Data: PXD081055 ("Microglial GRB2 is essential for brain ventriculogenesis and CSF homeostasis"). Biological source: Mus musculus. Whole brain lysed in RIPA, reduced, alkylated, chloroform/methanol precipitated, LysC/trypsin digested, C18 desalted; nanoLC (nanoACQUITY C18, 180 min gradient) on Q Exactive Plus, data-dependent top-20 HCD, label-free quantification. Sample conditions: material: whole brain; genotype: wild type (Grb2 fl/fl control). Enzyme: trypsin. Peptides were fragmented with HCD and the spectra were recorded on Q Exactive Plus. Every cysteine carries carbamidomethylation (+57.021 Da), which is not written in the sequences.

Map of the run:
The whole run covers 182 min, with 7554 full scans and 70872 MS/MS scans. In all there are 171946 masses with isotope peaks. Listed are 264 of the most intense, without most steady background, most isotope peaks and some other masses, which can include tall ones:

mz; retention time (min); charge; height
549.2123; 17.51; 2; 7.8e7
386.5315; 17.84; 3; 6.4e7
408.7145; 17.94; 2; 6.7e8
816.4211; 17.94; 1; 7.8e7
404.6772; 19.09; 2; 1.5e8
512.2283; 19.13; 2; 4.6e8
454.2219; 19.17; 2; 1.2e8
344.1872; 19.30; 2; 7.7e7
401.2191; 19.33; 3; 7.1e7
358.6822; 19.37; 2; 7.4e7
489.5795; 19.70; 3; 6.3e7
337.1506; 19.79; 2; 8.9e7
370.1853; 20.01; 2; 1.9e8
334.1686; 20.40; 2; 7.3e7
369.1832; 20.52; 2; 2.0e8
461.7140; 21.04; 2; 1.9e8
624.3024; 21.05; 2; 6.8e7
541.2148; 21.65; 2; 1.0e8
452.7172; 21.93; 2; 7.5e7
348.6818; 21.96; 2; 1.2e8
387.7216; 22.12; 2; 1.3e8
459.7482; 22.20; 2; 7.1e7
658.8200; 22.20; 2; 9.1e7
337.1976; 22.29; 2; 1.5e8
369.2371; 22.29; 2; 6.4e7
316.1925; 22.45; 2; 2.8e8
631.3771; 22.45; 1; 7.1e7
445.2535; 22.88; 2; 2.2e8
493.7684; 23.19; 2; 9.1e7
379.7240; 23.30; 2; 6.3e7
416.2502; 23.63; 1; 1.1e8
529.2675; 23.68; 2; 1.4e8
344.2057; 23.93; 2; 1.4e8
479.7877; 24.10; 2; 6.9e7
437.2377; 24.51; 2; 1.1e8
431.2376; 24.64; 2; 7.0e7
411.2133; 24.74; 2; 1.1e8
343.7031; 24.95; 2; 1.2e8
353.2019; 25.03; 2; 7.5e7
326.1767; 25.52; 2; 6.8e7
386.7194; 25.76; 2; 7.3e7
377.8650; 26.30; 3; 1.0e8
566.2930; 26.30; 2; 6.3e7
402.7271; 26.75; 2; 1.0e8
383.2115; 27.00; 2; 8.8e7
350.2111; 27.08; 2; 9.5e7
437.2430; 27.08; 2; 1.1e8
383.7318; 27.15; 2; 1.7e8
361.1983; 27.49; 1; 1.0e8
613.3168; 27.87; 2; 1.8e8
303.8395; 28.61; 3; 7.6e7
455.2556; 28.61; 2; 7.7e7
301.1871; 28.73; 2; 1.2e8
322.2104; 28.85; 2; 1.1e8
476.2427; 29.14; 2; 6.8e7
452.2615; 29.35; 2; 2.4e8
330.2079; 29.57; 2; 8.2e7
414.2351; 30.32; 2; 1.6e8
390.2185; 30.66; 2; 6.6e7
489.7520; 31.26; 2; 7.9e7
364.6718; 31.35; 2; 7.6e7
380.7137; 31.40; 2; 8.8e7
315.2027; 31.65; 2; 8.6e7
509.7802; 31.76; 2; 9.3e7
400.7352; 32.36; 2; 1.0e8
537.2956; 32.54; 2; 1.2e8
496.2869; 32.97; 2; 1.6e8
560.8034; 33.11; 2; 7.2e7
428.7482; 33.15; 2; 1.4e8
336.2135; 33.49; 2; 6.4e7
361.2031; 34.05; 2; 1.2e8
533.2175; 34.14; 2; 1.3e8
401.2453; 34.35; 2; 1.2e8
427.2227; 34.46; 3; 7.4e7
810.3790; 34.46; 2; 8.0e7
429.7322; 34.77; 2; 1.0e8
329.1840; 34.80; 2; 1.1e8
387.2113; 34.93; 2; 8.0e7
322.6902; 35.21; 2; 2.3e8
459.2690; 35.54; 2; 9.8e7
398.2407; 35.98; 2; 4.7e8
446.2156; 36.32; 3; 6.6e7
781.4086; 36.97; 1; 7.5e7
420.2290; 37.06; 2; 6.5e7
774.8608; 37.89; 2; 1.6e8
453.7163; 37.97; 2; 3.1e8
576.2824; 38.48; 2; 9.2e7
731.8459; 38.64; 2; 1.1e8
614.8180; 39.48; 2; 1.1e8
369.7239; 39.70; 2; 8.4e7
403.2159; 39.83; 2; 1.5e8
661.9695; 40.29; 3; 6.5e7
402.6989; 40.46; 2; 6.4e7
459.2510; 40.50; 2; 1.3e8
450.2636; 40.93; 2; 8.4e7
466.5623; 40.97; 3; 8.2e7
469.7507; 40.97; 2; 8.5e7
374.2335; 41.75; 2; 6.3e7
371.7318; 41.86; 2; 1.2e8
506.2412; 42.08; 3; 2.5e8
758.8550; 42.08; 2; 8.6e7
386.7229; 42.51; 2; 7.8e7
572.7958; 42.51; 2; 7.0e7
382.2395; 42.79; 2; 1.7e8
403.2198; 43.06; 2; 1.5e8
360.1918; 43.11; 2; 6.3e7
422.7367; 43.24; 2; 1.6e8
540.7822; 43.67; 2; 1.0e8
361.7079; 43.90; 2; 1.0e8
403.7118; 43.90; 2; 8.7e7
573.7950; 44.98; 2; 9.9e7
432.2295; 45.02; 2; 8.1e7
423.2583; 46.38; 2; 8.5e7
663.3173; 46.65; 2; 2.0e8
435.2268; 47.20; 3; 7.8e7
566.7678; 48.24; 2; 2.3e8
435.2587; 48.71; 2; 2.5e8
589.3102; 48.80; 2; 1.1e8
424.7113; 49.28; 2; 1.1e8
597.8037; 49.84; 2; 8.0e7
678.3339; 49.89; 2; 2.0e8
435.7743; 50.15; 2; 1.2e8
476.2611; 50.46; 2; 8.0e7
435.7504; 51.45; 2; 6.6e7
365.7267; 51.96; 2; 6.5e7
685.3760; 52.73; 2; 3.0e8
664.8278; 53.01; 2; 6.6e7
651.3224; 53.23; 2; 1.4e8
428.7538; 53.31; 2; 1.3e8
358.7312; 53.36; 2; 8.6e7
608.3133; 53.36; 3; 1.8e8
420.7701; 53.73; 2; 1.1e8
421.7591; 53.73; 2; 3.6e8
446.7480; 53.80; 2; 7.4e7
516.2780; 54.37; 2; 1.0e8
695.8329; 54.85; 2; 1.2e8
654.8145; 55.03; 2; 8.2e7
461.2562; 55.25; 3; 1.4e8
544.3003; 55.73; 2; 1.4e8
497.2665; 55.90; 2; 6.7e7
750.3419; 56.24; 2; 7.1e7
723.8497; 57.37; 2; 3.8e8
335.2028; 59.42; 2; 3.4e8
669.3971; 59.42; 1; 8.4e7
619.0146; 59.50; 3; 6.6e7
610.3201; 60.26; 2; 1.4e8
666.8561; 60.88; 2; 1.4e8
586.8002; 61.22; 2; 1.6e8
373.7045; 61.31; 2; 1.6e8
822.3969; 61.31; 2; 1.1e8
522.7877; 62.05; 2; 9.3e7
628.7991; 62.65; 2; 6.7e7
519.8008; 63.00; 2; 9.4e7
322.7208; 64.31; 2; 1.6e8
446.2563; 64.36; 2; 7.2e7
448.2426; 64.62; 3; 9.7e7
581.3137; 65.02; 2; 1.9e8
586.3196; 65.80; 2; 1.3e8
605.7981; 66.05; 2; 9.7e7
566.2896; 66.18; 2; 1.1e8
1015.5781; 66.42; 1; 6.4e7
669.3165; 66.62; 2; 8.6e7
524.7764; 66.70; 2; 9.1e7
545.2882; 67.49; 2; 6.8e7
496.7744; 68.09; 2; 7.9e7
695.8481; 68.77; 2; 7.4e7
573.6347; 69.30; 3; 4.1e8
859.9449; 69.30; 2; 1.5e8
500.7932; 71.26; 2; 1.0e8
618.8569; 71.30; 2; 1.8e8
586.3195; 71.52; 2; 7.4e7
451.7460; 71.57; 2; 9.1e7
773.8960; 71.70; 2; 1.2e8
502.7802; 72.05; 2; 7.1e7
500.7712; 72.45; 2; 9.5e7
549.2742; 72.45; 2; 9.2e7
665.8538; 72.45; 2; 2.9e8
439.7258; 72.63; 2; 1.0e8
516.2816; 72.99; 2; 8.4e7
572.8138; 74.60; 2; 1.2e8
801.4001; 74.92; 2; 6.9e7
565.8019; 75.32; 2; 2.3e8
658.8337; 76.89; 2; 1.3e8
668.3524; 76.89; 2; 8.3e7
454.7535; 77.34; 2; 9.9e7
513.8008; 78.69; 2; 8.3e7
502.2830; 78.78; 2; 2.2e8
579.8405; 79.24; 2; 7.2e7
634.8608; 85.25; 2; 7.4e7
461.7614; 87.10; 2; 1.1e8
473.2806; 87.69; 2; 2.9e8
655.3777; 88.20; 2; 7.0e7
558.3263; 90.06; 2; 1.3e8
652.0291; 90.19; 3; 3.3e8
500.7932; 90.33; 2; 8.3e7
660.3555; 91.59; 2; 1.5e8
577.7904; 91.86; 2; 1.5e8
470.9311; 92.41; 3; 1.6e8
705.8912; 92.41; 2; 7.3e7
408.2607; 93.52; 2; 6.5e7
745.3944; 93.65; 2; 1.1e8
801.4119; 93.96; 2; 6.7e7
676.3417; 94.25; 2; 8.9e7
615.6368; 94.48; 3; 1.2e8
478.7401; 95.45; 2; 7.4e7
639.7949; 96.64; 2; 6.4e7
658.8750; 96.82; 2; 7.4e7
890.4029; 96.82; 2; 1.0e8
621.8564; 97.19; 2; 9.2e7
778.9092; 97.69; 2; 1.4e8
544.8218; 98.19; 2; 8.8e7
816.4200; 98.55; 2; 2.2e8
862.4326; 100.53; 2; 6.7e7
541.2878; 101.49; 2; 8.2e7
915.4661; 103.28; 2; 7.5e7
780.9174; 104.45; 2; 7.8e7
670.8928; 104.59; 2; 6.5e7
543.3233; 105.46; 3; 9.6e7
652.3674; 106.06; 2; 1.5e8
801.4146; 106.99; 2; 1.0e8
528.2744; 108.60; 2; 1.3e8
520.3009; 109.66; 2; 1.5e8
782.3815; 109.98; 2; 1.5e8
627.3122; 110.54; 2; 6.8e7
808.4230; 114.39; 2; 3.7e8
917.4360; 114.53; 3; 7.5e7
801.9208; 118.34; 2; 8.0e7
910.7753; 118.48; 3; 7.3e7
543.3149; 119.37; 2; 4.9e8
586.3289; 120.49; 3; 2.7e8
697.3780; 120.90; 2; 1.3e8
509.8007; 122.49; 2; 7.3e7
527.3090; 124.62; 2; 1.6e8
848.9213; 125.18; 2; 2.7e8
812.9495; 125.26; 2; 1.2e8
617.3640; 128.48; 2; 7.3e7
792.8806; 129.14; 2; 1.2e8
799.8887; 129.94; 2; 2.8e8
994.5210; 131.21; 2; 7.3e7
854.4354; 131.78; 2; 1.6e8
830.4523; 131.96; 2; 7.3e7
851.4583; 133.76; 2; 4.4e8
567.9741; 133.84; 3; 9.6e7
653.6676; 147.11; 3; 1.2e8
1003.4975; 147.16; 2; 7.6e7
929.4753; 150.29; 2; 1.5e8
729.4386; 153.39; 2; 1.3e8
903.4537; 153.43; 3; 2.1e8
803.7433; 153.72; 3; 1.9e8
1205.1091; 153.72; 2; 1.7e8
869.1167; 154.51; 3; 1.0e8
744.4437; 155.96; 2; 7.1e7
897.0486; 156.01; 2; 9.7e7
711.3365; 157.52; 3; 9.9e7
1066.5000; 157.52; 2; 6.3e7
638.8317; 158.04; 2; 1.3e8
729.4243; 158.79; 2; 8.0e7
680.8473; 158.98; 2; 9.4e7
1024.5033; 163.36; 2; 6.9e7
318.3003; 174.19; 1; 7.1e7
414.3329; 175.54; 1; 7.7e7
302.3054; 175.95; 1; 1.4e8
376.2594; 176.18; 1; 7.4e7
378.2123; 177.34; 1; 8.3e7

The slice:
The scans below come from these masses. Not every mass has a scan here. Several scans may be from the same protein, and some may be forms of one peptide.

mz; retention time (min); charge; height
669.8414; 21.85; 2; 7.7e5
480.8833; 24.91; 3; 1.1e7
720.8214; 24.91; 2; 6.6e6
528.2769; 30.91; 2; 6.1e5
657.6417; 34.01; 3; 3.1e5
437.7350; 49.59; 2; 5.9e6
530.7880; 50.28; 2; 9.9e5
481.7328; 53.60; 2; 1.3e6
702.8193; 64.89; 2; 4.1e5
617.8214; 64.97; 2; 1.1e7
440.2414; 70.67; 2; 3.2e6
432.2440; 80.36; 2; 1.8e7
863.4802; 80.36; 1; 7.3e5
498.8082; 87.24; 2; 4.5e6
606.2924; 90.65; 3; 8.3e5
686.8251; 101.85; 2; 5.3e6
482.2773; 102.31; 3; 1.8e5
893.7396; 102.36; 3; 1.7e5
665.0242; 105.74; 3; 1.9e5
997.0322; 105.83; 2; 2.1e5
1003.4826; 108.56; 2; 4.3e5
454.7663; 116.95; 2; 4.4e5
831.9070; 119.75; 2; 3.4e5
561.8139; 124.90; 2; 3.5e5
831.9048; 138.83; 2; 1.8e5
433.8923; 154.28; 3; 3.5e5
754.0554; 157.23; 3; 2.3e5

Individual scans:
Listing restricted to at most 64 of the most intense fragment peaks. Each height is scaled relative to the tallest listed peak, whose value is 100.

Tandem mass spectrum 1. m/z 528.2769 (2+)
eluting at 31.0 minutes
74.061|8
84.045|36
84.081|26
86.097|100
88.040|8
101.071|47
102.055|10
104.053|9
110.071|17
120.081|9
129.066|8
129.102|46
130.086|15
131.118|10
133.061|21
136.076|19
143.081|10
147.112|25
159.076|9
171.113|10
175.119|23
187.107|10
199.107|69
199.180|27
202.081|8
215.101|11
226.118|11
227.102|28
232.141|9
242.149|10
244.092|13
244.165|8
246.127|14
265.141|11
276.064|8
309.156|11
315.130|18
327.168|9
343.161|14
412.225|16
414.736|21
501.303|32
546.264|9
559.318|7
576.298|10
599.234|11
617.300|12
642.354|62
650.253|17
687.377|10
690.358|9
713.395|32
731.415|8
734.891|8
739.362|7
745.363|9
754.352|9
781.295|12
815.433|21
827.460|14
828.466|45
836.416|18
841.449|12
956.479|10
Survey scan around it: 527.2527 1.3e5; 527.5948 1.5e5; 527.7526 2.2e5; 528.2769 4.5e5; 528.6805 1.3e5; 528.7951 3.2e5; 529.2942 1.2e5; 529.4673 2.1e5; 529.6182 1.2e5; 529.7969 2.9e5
Best candidate: VDQALPQER (prob. 99%)
Protein: Disco interacting protein 2 homolog C (Dip2c, E9PWR4)
What each peak is: y1 175.119, y4(2+) 265.141, y5 642.354, y6 713.395, y7 841.449, y8 956.479, b2 215.101, b3 343.161, y7-H2O(2+) 412.225, a2 187.107, int DQA 315.130, E-H2O immonium 84.045, L/I immonium 86.097, D immonium 88.040, Q immonium 101.071, E immonium 102.055

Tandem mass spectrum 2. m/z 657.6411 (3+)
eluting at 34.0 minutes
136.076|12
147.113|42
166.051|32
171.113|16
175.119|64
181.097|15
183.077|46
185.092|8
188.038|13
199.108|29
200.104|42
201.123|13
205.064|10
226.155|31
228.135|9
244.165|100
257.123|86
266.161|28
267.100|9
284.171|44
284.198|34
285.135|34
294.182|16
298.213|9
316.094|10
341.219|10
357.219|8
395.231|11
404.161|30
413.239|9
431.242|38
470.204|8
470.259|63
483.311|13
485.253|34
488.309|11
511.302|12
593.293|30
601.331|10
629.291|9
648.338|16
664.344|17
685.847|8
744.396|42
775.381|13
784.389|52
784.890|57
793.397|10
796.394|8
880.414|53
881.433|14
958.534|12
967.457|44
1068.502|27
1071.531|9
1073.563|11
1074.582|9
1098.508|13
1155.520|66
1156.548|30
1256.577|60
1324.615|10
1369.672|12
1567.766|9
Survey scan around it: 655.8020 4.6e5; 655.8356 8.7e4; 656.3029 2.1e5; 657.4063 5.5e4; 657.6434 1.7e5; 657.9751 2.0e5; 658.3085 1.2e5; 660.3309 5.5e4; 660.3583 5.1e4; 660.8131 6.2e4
Best candidate: AQGM[Oxidation]PTLTSTSSEGHPEPK (prob. 99%)
Protein: Neurocan core protein (Ncan, P55066)
What each peak is: y1 147.113, y2 244.165, y4 470.259, y6 664.344, y7 793.397, y8 880.414, y9 967.457, y10 1068.502, y11 1155.520, y12 1256.577, y13 1369.672, y15 1567.766, y15(2+) 784.389, b2 200.104, b3 257.123, b4 404.161, y2-H2O 226.155, y7-H2O 775.381, b2-NH3 183.077, int PT-CO 171.113, int PT-H2O 181.097, int PT 199.108, int GM[Oxidation] 205.064, int PTLT 413.239, y15(2+) M+1 784.890

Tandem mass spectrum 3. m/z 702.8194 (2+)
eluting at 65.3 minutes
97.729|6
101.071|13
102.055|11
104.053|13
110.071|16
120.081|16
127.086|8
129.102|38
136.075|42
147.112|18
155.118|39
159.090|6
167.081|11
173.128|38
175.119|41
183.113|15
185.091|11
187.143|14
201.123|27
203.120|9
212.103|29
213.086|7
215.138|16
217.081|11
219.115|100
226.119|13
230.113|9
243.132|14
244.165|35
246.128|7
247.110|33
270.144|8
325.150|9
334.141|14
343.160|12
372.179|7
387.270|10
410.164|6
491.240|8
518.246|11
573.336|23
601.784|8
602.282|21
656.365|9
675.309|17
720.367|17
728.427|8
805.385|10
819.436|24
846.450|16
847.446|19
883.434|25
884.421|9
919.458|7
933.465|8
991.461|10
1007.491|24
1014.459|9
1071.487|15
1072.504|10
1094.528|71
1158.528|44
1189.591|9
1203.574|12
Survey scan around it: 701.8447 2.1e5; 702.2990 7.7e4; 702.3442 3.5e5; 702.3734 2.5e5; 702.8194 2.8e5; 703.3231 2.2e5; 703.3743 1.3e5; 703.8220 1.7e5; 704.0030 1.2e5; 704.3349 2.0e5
Best candidate: M[Oxidation]VSGMYM[Oxidation]GELVR (prob. 99%)
Protein: Hexokinase-1 (Hk1, P17710)
What each peak is: y1 175.119, y3 387.270, y5 573.336, y6 720.367, y7 883.434, y8 1014.459, y9 1071.487, y10 1158.528, b2 247.110, b3 334.141, y7-CH4SO 819.436, y9-CH4SO 1007.491, y10-CH4SO 1094.528, b2-CH4SO 183.113, b3-CH4SO 270.144, a2 219.115, E immonium 102.055, M immonium 104.053, Y immonium 136.075

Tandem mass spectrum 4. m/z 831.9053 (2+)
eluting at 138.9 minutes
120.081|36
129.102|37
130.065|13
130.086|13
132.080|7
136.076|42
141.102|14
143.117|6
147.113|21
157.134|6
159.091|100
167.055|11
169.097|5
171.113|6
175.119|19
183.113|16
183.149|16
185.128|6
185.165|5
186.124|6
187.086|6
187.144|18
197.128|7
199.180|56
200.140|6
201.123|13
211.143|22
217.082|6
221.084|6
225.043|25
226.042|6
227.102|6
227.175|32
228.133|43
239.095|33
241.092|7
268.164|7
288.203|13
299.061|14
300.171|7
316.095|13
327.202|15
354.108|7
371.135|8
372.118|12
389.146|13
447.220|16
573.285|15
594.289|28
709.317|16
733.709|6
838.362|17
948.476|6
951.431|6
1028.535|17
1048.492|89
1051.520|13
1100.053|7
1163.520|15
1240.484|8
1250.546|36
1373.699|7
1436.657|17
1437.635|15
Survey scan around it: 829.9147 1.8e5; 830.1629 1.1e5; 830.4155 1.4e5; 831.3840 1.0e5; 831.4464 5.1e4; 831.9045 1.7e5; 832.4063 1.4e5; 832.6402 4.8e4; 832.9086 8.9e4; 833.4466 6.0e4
Best candidate: ILWSDPLEDFGNEK (prob. 99%)
Protein: Protein phosphatase 3 catalytic subunit alpha (Ppp3ca, P63328)
What each peak is: y1 147.113, y4 447.220, y5 594.289, y6 709.317, y7 838.362, y8 951.431, y9 1048.492, y10 1163.520, y11 1250.546, b2 227.175, y1-H2O 129.102, y1-NH3 130.086, b9-H2O 1051.520, a2 199.180, int PL-CO 183.149, int PL 211.143, int LW 300.171, int WSD-H2O 371.135, int WSD 389.146, F immonium 120.081, W immonium 159.091

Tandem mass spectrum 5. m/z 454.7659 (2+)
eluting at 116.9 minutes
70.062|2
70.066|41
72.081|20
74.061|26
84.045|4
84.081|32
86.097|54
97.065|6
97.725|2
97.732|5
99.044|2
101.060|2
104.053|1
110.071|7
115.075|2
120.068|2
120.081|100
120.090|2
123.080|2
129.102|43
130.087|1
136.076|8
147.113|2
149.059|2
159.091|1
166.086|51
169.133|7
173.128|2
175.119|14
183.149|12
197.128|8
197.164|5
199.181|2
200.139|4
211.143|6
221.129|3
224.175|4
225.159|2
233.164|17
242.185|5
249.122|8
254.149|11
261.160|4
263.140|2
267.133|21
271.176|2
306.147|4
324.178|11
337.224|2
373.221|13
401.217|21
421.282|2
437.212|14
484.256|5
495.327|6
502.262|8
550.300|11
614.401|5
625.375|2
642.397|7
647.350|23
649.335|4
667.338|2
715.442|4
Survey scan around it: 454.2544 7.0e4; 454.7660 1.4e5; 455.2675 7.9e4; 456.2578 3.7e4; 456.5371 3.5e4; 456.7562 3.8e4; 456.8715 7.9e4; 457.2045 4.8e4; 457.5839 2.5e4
Best candidate: KLPVGFTF (prob. 95%)
Protein: Hexokinase-1 (Hk1, P17710)
What each peak is: y1 166.086, y2 267.133, y6 667.338, b2 242.185, b5 495.327, b6 642.397, y2-H2O 249.122, y6-H2O 649.335, b2-H2O 224.175, b2-NH3 225.159, b4-NH3 421.282, b4-NH3(2+) 211.143, b6-NH3 625.375, a6 614.401, int PV-CO 169.133, int PV 197.128, int PVG 254.149, int PVGF 401.217, int PVGFT 502.262, P immonium 70.066, V immonium 72.081, T immonium 74.061, K-NH3 immonium 84.081, L/I immonium 86.097, F immonium 120.081

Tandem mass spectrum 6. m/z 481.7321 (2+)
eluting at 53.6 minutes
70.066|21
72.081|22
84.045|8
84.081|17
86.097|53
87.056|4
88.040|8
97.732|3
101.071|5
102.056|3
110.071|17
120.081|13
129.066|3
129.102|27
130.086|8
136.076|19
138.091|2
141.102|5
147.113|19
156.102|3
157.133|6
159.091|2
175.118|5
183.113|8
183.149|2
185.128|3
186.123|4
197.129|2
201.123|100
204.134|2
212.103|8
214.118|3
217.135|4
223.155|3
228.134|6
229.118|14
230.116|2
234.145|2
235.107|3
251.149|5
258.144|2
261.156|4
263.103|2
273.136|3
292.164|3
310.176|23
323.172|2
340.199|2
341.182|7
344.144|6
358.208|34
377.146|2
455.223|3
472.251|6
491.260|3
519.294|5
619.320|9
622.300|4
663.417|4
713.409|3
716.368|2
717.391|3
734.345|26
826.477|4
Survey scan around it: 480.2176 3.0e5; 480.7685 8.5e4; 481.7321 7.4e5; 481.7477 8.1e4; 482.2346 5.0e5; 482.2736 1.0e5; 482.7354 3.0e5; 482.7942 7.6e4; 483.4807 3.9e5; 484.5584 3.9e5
Best candidate: DLDFNPNK (prob. 99%)
Protein: EARP and GARP complex-interacting protein 1 (Eipr1, Q8K0G5)
What each peak is: y1 147.113, y2 261.156, y3 358.208, y4 472.251, y5 619.320, y6 734.345, b2 229.118, b3 344.144, y1-H2O 129.102, y1-NH3 130.086, y3-H2O 340.199, y3-NH3 341.182, y4-NH3 455.223, a1 88.040, a2 201.123, int NP 212.103, int DF-CO 235.107, int DF 263.103, int DFN 377.146, P immonium 70.066, K-NH3 immonium 84.081, L/I immonium 86.097, N immonium 87.056, F immonium 120.081

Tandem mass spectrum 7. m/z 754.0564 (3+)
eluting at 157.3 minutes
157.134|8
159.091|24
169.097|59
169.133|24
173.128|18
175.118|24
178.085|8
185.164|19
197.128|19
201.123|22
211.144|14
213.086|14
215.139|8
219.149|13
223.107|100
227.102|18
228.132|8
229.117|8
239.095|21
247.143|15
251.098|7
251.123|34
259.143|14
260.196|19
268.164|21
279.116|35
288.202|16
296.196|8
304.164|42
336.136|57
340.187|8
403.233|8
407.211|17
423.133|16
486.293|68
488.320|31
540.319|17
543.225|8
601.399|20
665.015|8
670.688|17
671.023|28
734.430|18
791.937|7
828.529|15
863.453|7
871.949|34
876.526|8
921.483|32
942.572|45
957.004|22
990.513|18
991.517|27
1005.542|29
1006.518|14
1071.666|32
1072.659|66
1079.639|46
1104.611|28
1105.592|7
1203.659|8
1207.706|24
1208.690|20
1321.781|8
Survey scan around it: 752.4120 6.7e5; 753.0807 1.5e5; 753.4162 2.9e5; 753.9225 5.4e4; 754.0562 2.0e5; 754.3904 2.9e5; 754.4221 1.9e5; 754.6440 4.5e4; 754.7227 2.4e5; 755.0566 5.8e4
Best candidate: SYPAVCDFLQHNNLLSILR (prob. 99%)
Protein: Protein phosphatase 3 catalytic subunit alpha (Ppp3ca, P63328)
What each peak is: y1 175.118, y2 288.202, y4 488.320, y5 601.399, y7 828.529, y8 942.572, y9 1079.639, y9(2+) 540.319, y10 1207.706, y12(2+) 734.430, y13(2+) 791.937, y14(2+) 871.949, y15(2+) 921.483, y16(2+) 957.004, y17(2+) 1005.542, y17(3+) 670.688, b2 251.098, y14-NH3(2+) 863.453, a2 223.107, int PAV 268.164, int CDF 423.133, int PAVCD 543.225, y17(3+) M+1 671.023

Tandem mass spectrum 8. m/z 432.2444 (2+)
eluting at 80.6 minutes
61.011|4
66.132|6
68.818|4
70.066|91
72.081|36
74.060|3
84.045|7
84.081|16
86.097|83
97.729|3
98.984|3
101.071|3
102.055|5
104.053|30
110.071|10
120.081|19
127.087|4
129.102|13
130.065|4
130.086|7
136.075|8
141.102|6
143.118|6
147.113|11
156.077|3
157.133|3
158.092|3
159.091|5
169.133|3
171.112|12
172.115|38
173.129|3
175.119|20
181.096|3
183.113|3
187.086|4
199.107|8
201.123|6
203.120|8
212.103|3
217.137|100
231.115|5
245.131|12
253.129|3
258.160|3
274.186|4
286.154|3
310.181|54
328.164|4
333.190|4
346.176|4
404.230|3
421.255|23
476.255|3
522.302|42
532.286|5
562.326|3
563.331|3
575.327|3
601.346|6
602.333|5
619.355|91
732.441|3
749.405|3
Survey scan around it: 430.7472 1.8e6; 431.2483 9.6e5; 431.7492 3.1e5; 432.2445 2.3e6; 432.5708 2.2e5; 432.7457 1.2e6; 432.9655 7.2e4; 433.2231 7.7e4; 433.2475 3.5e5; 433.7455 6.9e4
Best candidate: MLPTFVR (prob. 99%)
Protein: Hexokinase-1 (Hk1, P17710) (or a close relative)
What each peak is: y1 175.119, y2 274.186, y3 421.255, y4 522.302, y5 619.355, y5(2+) 310.181, y6 732.441, b2 245.131, y1-NH3 158.092, y3-NH3 404.230, y5-H2O 601.346, y5-NH3 602.333, a2 217.137, int PT-CO 171.112, int PT-H2O 181.096, int PT 199.107, int PTF-H2O 328.164, int PTF 346.176, P immonium 70.066, V immonium 72.081, T immonium 74.060, L/I immonium 86.097, M immonium 104.053, F immonium 120.081

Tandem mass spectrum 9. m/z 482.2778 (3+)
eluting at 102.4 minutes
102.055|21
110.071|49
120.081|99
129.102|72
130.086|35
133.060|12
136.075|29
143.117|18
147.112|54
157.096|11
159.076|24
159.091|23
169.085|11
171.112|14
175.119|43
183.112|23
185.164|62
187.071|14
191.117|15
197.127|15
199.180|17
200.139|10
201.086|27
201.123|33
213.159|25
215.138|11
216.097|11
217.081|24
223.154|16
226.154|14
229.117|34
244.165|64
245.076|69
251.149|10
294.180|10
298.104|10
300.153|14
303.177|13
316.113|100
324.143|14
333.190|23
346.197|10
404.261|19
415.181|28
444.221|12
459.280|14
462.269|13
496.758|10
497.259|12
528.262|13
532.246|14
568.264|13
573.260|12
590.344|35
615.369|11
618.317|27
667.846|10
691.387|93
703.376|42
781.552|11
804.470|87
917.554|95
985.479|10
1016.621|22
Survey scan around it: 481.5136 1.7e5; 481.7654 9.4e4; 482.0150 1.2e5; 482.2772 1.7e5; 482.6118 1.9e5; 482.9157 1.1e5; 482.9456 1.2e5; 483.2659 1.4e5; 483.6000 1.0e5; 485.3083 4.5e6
Best candidate: IDEAVLITWTKR (prob. 99%)
Protein: Hexokinase-1 (Hk1, P17710)
What each peak is: y1 175.119, y3 404.261, y4 590.344, y5 691.387, y5(2+) 346.197, y6 804.470, y7 917.554, y7(2+) 459.280, y8 1016.621, b2 229.117, b5 528.262, a2 201.123, int DEA-H2O 298.104, int EAV 300.153, int DEA 316.113, int DEAV 415.181, E immonium 102.055, W immonium 159.091

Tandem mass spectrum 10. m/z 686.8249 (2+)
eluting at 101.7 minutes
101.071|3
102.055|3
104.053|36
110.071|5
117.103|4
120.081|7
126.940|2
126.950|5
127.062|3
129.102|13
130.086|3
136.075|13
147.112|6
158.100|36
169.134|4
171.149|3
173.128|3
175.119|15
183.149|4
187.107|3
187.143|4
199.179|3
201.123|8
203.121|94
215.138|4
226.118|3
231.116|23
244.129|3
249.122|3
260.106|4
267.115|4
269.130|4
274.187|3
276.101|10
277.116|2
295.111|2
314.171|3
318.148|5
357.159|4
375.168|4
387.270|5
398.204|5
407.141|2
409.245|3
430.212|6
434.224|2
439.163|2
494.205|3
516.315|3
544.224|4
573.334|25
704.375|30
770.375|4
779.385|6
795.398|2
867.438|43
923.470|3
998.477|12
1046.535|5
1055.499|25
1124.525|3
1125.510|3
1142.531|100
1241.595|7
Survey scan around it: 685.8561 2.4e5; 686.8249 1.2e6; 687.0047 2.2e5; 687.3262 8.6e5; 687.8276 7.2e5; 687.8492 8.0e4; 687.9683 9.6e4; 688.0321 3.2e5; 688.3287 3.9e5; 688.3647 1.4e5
Against scan 3, this peptide measures about 31.99 Da lighter. Recurring here: scan 3's y1, y3 and y5.
Best candidate: MVSGMYMGELVR (prob. 99%)
Protein: Hexokinase-1 (Hk1, P17710)
What each peak is: y1 175.119, y2 274.187, y3 387.270, y4 516.315, y5 573.334, y6 704.375, y7 867.438, y7(2+) 434.224, y8 998.477, y9 1055.499, y10 1142.531, y11 1241.595, b2 231.116, b3 318.148, b4 375.168, y10-H2O 1124.525, y10-NH3 1125.510, b4-H2O 357.159, a2 203.121, int VS 187.107, int VSG-H2O 226.118, int VSG 244.129, int MY-CO 267.115, int SGM 276.101, int MY 295.111, int SGMY 439.163, E immonium 102.055, M immonium 104.053, Y immonium 136.075

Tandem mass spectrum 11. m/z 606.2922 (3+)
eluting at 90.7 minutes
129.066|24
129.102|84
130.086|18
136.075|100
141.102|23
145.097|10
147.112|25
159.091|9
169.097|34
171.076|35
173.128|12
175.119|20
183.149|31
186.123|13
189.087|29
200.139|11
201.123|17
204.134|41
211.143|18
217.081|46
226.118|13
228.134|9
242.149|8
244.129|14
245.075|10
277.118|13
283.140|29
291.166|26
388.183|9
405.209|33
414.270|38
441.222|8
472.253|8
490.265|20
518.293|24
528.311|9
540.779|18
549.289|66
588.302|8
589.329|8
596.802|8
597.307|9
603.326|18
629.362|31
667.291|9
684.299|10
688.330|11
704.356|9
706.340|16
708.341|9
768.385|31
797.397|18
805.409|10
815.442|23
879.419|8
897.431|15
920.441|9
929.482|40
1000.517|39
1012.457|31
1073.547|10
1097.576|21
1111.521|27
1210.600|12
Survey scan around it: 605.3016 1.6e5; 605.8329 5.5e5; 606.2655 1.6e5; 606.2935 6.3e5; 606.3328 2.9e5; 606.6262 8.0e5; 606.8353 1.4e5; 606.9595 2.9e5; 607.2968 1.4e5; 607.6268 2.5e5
Best candidate: TDFDKVVDEYSLNSGK (prob. 99%)
Protein: Hexokinase-1 (Hk1, P17710)
What each peak is: y1 147.112, y2 204.134, y3 291.166, y4 405.209, y5 518.293, y7 768.385, y8 897.431, y9 1012.457, y10 1111.521, y11 1210.600, b2 217.081, b6 706.340, b7 805.409, b8 920.441, y1-H2O 129.102, y1-NH3 130.086, y2-H2O 186.123, y4-NH3 388.183, y6-NH3 588.302, y8-H2O 879.419, b6-H2O 688.330, a2 189.087, int FDKV 490.265, Y immonium 136.075
Probably co-isolated: IPANWTNPLGK (2+, m/z 605.83): b2 211.143, y4 414.270, y5 528.311, y6 629.362, b7 797.397, y7 815.442, y8 929.482, y9 1000.517, y10 1097.576

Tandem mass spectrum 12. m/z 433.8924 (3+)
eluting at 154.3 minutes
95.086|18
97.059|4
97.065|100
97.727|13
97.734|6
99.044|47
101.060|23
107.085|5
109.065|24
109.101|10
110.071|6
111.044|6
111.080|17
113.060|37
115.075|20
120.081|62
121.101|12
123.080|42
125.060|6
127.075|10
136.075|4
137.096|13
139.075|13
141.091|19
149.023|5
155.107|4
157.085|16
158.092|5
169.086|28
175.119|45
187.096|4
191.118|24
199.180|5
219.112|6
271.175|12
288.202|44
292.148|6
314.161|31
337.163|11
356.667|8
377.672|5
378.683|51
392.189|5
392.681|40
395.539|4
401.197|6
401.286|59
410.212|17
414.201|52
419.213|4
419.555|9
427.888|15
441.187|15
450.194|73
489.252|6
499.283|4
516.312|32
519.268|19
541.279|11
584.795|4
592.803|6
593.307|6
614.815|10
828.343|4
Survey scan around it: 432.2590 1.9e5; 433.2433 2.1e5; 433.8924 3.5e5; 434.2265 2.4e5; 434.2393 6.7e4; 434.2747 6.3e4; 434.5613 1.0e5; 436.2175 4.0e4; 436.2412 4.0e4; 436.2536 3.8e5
Best candidate: AFLTLAEDILR + a calcium ion in place of two protons (+37.947 Da) (site open) (prob. 90%)
Protein: Ras-related protein Rab-10 (Rab10, P61027)
What each peak is: y1 175.119, y2 288.202, y3 401.286, y4 516.312, y6(2+) 377.672, y9(2+) 541.279, y10(2+) 614.815, y10(3+) 410.212, b2 219.112, y1-NH3 158.092, y2-NH3 271.175, y4-NH3 499.283, a2 191.118, precursor-H2O(3+) 427.888, F immonium 120.081

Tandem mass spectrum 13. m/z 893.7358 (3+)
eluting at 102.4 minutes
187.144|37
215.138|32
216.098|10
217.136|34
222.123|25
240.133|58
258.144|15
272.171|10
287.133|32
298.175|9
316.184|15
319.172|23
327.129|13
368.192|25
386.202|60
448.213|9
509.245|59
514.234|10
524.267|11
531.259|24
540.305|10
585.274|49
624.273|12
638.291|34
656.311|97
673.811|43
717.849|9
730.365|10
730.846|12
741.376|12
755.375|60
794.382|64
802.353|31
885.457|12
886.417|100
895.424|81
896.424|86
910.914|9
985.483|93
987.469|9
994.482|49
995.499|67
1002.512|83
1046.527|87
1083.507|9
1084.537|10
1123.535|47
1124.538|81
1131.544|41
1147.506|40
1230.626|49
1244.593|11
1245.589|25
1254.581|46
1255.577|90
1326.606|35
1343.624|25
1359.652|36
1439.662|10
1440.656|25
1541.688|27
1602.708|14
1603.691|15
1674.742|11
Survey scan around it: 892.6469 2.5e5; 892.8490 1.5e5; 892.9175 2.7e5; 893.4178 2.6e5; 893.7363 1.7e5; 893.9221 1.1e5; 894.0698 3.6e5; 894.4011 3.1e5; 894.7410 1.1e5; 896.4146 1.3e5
Best candidate: EKQPDNFFAGGEDCVVMVAHESGR (prob. 99%)
Protein: Neurocan core protein (Ncan, P55066)
What each peak is: y3 319.172, y4 448.213, y5 585.274, y6 656.311, y7 755.375, y8 886.417, y9 985.483, y10 1084.537, y11 1244.593, y15 1602.708, y17(2+) 910.914, y21(2+) 1147.506, b2 258.144, b3 386.202, y4-NH3(2+) 216.098, y6-H2O 638.291, b2-H2O 240.133, b3-H2O 368.192, int PDN 327.129

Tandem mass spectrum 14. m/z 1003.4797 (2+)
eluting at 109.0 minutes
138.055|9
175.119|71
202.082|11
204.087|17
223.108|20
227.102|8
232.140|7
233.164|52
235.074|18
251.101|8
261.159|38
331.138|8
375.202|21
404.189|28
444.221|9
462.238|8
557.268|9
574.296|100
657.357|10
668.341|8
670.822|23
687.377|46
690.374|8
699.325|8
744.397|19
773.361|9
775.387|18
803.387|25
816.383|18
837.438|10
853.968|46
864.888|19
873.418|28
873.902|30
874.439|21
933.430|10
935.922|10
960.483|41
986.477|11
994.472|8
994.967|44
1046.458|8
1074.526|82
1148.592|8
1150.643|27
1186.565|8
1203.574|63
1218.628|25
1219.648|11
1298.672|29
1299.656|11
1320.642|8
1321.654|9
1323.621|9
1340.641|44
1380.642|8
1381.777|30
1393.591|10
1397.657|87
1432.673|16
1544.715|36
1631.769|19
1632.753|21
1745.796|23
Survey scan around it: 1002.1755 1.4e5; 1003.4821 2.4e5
Best candidate: FINSFGHENSWIGLNDR (prob. 99%)
Protein: Neurocan core protein (Ncan, P55066)
What each peak is: y1 175.119, y3 404.189, y5 574.296, y6 687.377, y8 960.483, y9 1074.526, y10 1203.574, y11 1340.641, y11(2+) 670.822, y12 1397.657, y12(2+) 699.325, y13 1544.715, y14 1631.769, y14(2+) 816.383, y15 1745.796, y15(2+) 873.418, b2 261.159, b3 375.202, b4 462.238, b7 803.387, b9 1046.458, b12 1432.673, y5-NH3 557.268, y10-NH3 1186.565, y11-NH3 1323.621, y12-NH3 1380.642, y15-NH3(2+) 864.888, b4-H2O 444.221, a2 233.164, a7 775.387, precursor-H2O(2+) 994.472, precursor-NH3(2+) 994.967, int NS 202.082

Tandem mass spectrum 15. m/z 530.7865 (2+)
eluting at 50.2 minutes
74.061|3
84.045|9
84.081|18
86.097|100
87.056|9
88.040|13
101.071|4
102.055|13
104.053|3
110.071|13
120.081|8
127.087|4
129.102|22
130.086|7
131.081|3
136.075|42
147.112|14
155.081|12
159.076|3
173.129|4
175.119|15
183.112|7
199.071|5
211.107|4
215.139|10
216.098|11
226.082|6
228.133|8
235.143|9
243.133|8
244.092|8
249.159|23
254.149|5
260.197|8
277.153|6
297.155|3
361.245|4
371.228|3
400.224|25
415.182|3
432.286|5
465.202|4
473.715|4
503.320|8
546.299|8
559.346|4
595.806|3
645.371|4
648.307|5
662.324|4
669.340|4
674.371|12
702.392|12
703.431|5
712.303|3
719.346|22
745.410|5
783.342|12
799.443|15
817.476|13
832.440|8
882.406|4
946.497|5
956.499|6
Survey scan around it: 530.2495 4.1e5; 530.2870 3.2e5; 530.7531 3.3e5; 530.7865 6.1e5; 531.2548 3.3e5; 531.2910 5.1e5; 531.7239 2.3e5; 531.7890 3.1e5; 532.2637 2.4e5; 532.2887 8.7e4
Best candidate: NENSLAATLK (prob. 99%)
Protein: Vacuolar ATPase assembly integral membrane protein Vma21 (Vma21, Q78T54)
What each peak is: y1 147.112, y2 260.197, y3 361.245, y4 432.286, y5 503.320, y7 703.431, y8 817.476, b2 244.092, y1-H2O 129.102, y1-NH3 130.086, b2-H2O 226.082, a1 87.056, a2 216.098, T immonium 74.061, E-H2O immonium 84.045, K-NH3 immonium 84.081, L/I immonium 86.097, E immonium 102.055

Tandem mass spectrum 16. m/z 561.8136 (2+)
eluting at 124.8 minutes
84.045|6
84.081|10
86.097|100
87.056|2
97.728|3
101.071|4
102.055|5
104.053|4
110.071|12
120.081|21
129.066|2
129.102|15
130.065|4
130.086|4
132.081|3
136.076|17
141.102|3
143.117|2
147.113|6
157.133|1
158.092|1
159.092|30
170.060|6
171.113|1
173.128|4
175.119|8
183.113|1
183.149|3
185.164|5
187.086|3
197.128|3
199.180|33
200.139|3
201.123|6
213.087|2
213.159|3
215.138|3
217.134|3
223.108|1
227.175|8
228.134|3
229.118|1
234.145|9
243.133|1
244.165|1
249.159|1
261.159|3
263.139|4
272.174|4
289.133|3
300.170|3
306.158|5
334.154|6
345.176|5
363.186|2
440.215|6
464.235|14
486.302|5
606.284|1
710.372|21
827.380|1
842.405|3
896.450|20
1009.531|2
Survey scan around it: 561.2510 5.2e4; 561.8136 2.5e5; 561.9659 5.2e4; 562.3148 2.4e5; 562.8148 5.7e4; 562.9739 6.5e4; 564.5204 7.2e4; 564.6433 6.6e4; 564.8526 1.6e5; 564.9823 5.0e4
Best candidate: LLWFVTESK (prob. 99%)
Protein: Disco interacting protein 2 homolog C (Dip2c, E9PWR4)
What each peak is: y1 147.113, y2 234.145, y3 363.186, y4 464.235, y6 710.372, y7 896.450, y8 1009.531, b2 227.175, y1-H2O 129.102, y1-NH3 130.086, y3-H2O 345.176, y7-NH3(2+) 440.215, a2 199.180, int VT-CO 173.128, int VT-H2O 183.113, int VT 201.123, int LW-CO 272.174, int LW 300.170, int WF-CO 306.158, int WF 334.154, E-H2O immonium 84.045, K-NH3 immonium 84.081, L/I immonium 86.097, E immonium 102.055, F immonium 120.081, W immonium 159.092

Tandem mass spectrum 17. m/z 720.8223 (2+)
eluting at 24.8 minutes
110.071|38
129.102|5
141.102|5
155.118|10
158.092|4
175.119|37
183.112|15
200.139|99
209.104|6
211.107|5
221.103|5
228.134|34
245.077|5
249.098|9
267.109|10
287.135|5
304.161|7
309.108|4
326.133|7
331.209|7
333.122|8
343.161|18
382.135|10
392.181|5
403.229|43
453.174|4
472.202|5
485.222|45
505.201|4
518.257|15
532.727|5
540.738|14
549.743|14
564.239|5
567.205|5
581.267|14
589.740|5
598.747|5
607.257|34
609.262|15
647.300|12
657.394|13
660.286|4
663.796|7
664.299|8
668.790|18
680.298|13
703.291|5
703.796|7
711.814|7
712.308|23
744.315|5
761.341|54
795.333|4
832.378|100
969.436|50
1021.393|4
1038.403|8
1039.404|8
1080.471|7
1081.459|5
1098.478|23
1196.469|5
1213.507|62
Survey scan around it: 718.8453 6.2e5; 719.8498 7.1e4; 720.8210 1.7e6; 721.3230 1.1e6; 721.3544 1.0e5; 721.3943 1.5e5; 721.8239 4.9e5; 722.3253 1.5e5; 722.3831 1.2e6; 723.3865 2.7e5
Best candidate: NIDEHANEDVER (prob. 99%)
Protein: Ras-related protein Rab-10 (Rab10, P61027)
What each peak is: y1 175.119, y2 304.161, y3 403.229, y4 518.257, y5 647.300, y6 761.341, y7 832.378, y8 969.436, y8(2+) 485.222, y9 1098.478, y9(2+) 549.743, y10 1213.507, y10(2+) 607.257, y11(2+) 663.796, b2 228.134, b3 343.161, b4 472.202, b5 609.262, b6 680.298, b9 1038.403, y1-NH3 158.092, y2-NH3 287.135, y6-NH3 744.315, y9-H2O 1080.471, y9-NH3 1081.459, y9-H2O(2+) 540.738, y10-NH3 1196.469, y10-NH3(2+) 598.747, b2-NH3 211.107, b3-NH3 326.133, b9-NH3 1021.393, a2 200.139, a5 581.267, precursor-H2O(2+) 711.814, precursor-NH3(2+) 712.308, int HA 209.104, int DE 245.077, int EH-H2O 249.098, int EH 267.109, int DEH 382.135, int DEHA 453.174, H immonium 110.071, y11(2+) M+1 664.299, b9 M+1 1039.404

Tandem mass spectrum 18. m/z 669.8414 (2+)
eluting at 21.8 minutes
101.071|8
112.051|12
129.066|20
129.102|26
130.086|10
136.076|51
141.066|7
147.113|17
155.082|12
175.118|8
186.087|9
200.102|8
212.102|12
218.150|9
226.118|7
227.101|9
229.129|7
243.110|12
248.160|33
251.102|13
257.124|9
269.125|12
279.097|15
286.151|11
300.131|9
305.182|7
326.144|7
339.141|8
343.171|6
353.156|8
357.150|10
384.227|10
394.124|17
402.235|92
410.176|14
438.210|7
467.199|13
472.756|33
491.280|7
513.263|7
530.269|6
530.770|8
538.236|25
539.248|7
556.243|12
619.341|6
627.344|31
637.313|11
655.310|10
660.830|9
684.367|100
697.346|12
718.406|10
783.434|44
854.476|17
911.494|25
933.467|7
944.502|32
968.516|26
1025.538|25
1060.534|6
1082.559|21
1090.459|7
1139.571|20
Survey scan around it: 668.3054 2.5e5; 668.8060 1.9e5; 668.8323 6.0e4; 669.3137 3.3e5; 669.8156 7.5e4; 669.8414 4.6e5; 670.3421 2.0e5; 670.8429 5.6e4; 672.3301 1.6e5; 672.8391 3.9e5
Best candidate: AGAGGGGGAVGPQPSAK (prob. 99%)
Protein: Centromere protein V (Cenpv, Q9CXS4)
What each peak is: y1 147.113, y2 218.150, y3 305.182, y4 402.235, y6 627.344, y7 684.367, y8 783.434, y9 854.476, y10 911.494, y11 968.516, y12 1025.538, y13 1082.559, y14 1139.571, b2 129.066, b3 200.102, b4 257.124, b9 556.243, b10 655.310, y1-H2O 129.102, y1-NH3 130.086, y4-H2O 384.227, b6-H2O 353.156, b7-H2O 410.176, b8-H2O 467.199, b9-H2O 538.236, a2 101.071, a4 229.129, precursor-H2O(2+) 660.830, int GP 155.082, int GAG 186.087, int PQ 226.118, int GAGG 243.110

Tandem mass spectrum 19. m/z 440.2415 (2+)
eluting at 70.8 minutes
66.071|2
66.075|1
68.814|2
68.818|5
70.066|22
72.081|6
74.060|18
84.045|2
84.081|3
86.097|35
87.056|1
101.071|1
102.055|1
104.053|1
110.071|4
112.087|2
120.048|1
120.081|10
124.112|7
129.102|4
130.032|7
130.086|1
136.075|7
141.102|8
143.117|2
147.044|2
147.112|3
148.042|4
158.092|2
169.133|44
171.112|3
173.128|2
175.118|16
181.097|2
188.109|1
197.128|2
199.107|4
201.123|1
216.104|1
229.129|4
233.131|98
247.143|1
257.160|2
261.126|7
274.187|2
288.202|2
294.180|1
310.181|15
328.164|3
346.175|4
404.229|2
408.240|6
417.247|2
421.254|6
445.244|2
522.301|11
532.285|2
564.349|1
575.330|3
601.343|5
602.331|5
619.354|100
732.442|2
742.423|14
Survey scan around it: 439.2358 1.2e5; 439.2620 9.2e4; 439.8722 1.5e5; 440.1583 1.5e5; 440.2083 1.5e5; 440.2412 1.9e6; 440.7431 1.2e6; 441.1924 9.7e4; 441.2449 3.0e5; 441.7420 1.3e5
Relative to scan 8, this peptide measures about 15.99 Da heavier. The peaks in common include that scan's y1, y2, y3, y4, y5, y5(2+) and y6. Moved by the same mass: scan 8's b2 to 261.126.
Best candidate: M[Oxidation]LPTFVR (prob. 99%)
Protein: Hexokinase-1 (Hk1, P17710) (or a close relative)
What each peak is: y1 175.118, y2 274.187, y3 421.254, y4 522.301, y5 619.354, y5(2+) 310.181, y6 732.442, b2 261.126, y1-NH3 158.092, y2-NH3 257.160, y3-NH3 404.229, y5-H2O 601.343, y5-NH3 602.331, b2-CH4SO 197.128, b3-CH4SO 294.180, a1 120.048, a2 233.131, precursor-CH4SO(2+) 408.240, int PT-CO 171.112, int PT-H2O 181.097, int PT 199.107, int FV 247.143, int PTF-H2O 328.164, int PTF 346.175, int PTFV 445.244, P immonium 70.066, V immonium 72.081, T immonium 74.060, L/I immonium 86.097, M immonium 104.053, R-NH3 immonium 112.087, F immonium 120.081

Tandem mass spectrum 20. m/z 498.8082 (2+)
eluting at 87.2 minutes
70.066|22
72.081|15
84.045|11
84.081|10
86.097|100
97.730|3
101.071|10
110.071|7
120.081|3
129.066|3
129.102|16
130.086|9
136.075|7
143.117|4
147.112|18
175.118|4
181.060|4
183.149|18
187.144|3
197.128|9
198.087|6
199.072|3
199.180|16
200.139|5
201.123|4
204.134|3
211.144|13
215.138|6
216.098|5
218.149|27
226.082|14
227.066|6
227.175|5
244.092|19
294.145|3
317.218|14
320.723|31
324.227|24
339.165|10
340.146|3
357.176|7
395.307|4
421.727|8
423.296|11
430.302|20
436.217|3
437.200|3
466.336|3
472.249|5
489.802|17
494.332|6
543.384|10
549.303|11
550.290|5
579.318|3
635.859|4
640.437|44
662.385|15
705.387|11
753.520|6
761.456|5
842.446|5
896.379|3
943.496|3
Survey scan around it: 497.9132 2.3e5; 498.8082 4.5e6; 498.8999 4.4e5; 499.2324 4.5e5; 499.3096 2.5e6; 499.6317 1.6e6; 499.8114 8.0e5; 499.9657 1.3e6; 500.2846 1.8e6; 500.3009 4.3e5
Best candidate: QDLPILVAK (prob. 99%)
Protein: Neurocan core protein (Ncan, P55066)
What each peak is: y1 147.112, y2 218.149, y3 317.218, y4 430.302, y5 543.384, y6 640.437, y6(2+) 320.723, y7 753.520, b2 244.092, b3 357.176, y1-H2O 129.102, y1-NH3 130.086, y2-H2O 200.139, y2-NH3 201.123, b2-H2O 226.082, b2-NH3 227.066, b3-H2O 339.165, b3-NH3 340.146, b4-H2O 436.217, b4-NH3 437.200, b5-H2O 549.303, b5-NH3 550.290, b6-H2O 662.385, b7-H2O 761.456, a1 101.071, a2 216.098, precursor-H2O(2+) 489.802, int LP-CO 183.149, int IL-CO 199.180, int LP 211.144, int IL 227.175, int LPI 324.227, int PILV 423.296, int PILVA 494.332, P immonium 70.066, V immonium 72.081, Q-NH3 immonium 84.045, K-NH3 immonium 84.081, L/I immonium 86.097

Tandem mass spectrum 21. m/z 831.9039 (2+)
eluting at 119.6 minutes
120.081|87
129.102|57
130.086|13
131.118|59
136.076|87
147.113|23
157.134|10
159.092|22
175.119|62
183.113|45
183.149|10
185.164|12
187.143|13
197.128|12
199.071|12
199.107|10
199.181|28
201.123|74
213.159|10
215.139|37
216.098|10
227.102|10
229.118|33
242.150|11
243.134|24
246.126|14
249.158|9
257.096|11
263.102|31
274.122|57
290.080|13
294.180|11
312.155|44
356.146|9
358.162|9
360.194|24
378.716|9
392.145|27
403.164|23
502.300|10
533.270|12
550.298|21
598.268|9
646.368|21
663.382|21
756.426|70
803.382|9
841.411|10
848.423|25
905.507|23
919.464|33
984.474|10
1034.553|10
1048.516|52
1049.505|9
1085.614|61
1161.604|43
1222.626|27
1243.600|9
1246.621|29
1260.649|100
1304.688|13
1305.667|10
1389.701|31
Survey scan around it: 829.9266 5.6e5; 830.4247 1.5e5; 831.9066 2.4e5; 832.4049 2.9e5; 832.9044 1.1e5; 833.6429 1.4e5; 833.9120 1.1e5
Best candidate: LCEPEEELLQQFK (prob. 99%)
Protein: Inner nuclear membrane protein Man1 (Lemd3, Q9WU40)
What each peak is: y1 147.113, y2 294.180, y4 550.298, y5 663.382, y7 905.507, y8 1034.553, y10 1260.649, b2 274.122, b3 403.164, y1-H2O 129.102, y1-NH3 130.086, y4-NH3 533.270, a2 246.126, int EPE 356.146, int PEEEL 598.268, F immonium 120.081

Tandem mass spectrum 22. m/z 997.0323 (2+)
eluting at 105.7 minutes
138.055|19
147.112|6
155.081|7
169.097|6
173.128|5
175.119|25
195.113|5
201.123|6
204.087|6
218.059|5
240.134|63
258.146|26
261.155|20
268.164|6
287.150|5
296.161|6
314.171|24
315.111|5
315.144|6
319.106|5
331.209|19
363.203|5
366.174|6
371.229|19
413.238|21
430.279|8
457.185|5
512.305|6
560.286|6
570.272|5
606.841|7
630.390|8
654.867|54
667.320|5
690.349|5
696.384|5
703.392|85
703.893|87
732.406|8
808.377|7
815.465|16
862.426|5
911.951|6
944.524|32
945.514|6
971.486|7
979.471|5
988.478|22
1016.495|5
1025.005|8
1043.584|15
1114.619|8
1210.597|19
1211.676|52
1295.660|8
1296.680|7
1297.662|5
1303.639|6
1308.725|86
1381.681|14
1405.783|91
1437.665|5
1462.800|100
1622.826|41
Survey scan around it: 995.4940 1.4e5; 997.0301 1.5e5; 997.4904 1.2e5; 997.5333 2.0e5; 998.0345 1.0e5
Best candidate: GTVLCGPPPAVENASLVGVR (prob. 99%)
Protein: Neurocan core protein (Ncan, P55066)
What each peak is: y1 175.119, y3 331.209, y4 430.279, y6 630.390, y8 815.465, y9 944.524, y10 1043.584, y11 1114.619, y12 1211.676, y13 1308.725, y13(2+) 654.867, y14 1405.783, y14(2+) 703.392, y15 1462.800, y16 1622.826, b3 258.146, b4 371.229, b3-H2O 240.134, b6-H2O 570.272, b7-H2O 667.320, int GP 155.081, int PA 169.097, int TV-CO 173.128, int PP 195.113, int TV 201.123, int CG 218.059, int PAV 268.164, int CGP 315.111, int PPPA 363.203, y14(2+) M+1 703.893

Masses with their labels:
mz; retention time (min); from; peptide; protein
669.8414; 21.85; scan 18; AGAGGGGGAVGPQPSAK; Cenpv
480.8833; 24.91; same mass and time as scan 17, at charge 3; NIDEHANEDVER; Rab10
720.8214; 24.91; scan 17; NIDEHANEDVER; Rab10
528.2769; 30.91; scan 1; VDQALPQER; Dip2c
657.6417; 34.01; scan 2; AQGM[Oxidation]PTLTSTSSEGHPEPK; Ncan
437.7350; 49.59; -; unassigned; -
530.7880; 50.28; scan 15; NENSLAATLK; Vma21
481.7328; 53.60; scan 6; DLDFNPNK; Eipr1
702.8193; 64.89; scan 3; M[Oxidation]VSGMYM[Oxidation]GELVR; Hk1
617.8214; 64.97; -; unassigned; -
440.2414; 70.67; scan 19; M[Oxidation]LPTFVR; Hk1 (or a close relative)
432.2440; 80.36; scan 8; MLPTFVR; Hk1 (or a close relative)
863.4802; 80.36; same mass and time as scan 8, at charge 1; MLPTFVR; Hk1 (or a close relative)
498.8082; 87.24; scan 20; QDLPILVAK; Ncan
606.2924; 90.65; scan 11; TDFDKVVDEYSLNSGK; Hk1
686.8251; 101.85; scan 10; MVSGMYMGELVR; Hk1
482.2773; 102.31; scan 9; IDEAVLITWTKR; Hk1
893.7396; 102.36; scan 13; EKQPDNFFAGGEDCVVMVAHESGR; Ncan
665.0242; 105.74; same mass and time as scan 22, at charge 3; GTVLCGPPPAVENASLVGVR; Ncan
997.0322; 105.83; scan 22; GTVLCGPPPAVENASLVGVR; Ncan
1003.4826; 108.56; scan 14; FINSFGHENSWIGLNDR; Ncan
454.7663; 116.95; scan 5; KLPVGFTF; Hk1
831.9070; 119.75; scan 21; LCEPEEELLQQFK; Lemd3
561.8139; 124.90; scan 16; LLWFVTESK; Dip2c
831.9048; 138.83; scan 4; ILWSDPLEDFGNEK; Ppp3ca
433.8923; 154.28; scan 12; AFLTLAEDILR with a calcium ion in place of two protons (+37.947 Da) (unlocalised); Rab10
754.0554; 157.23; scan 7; SYPAVCDFLQHNNLLSILR; Ppp3ca

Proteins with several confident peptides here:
- Scans 1 and 16: 2 peptides of Disco interacting protein 2 homolog C (Dip2c, E9PWR4). These scans cover residues 54-62 and 466-474 of its 1557 residues.
- Scans 2, 13, 14, 20 and 22: 5 peptides of Neurocan core protein (Ncan, P55066). These scans cover residues 88-96, 859-877, 1086-1102, 1123-1146 and 1163-1182 of its 1268 residues.
- Scans 3, 5, 8, 9, 10, 11 and 19: 5 peptides of Hexokinase-1 (Hk1, P17710). These scans cover residues 119-125, 203-210, 219-230, 352-363 and 779-794 of its 974 residues. 1 of the peptides could also come from a close relative.
- Scans 4 and 7: 2 peptides of Protein phosphatase 3 catalytic subunit alpha (Ppp3ca, P63328). These scans cover residues 230-243 and 261-279 of its 521 residues.
- Scans 12 and 17: 2 peptides of Ras-related protein Rab-10 (Rab10, P61027). These scans cover residues 106-117 and 162-172 of its 200 residues.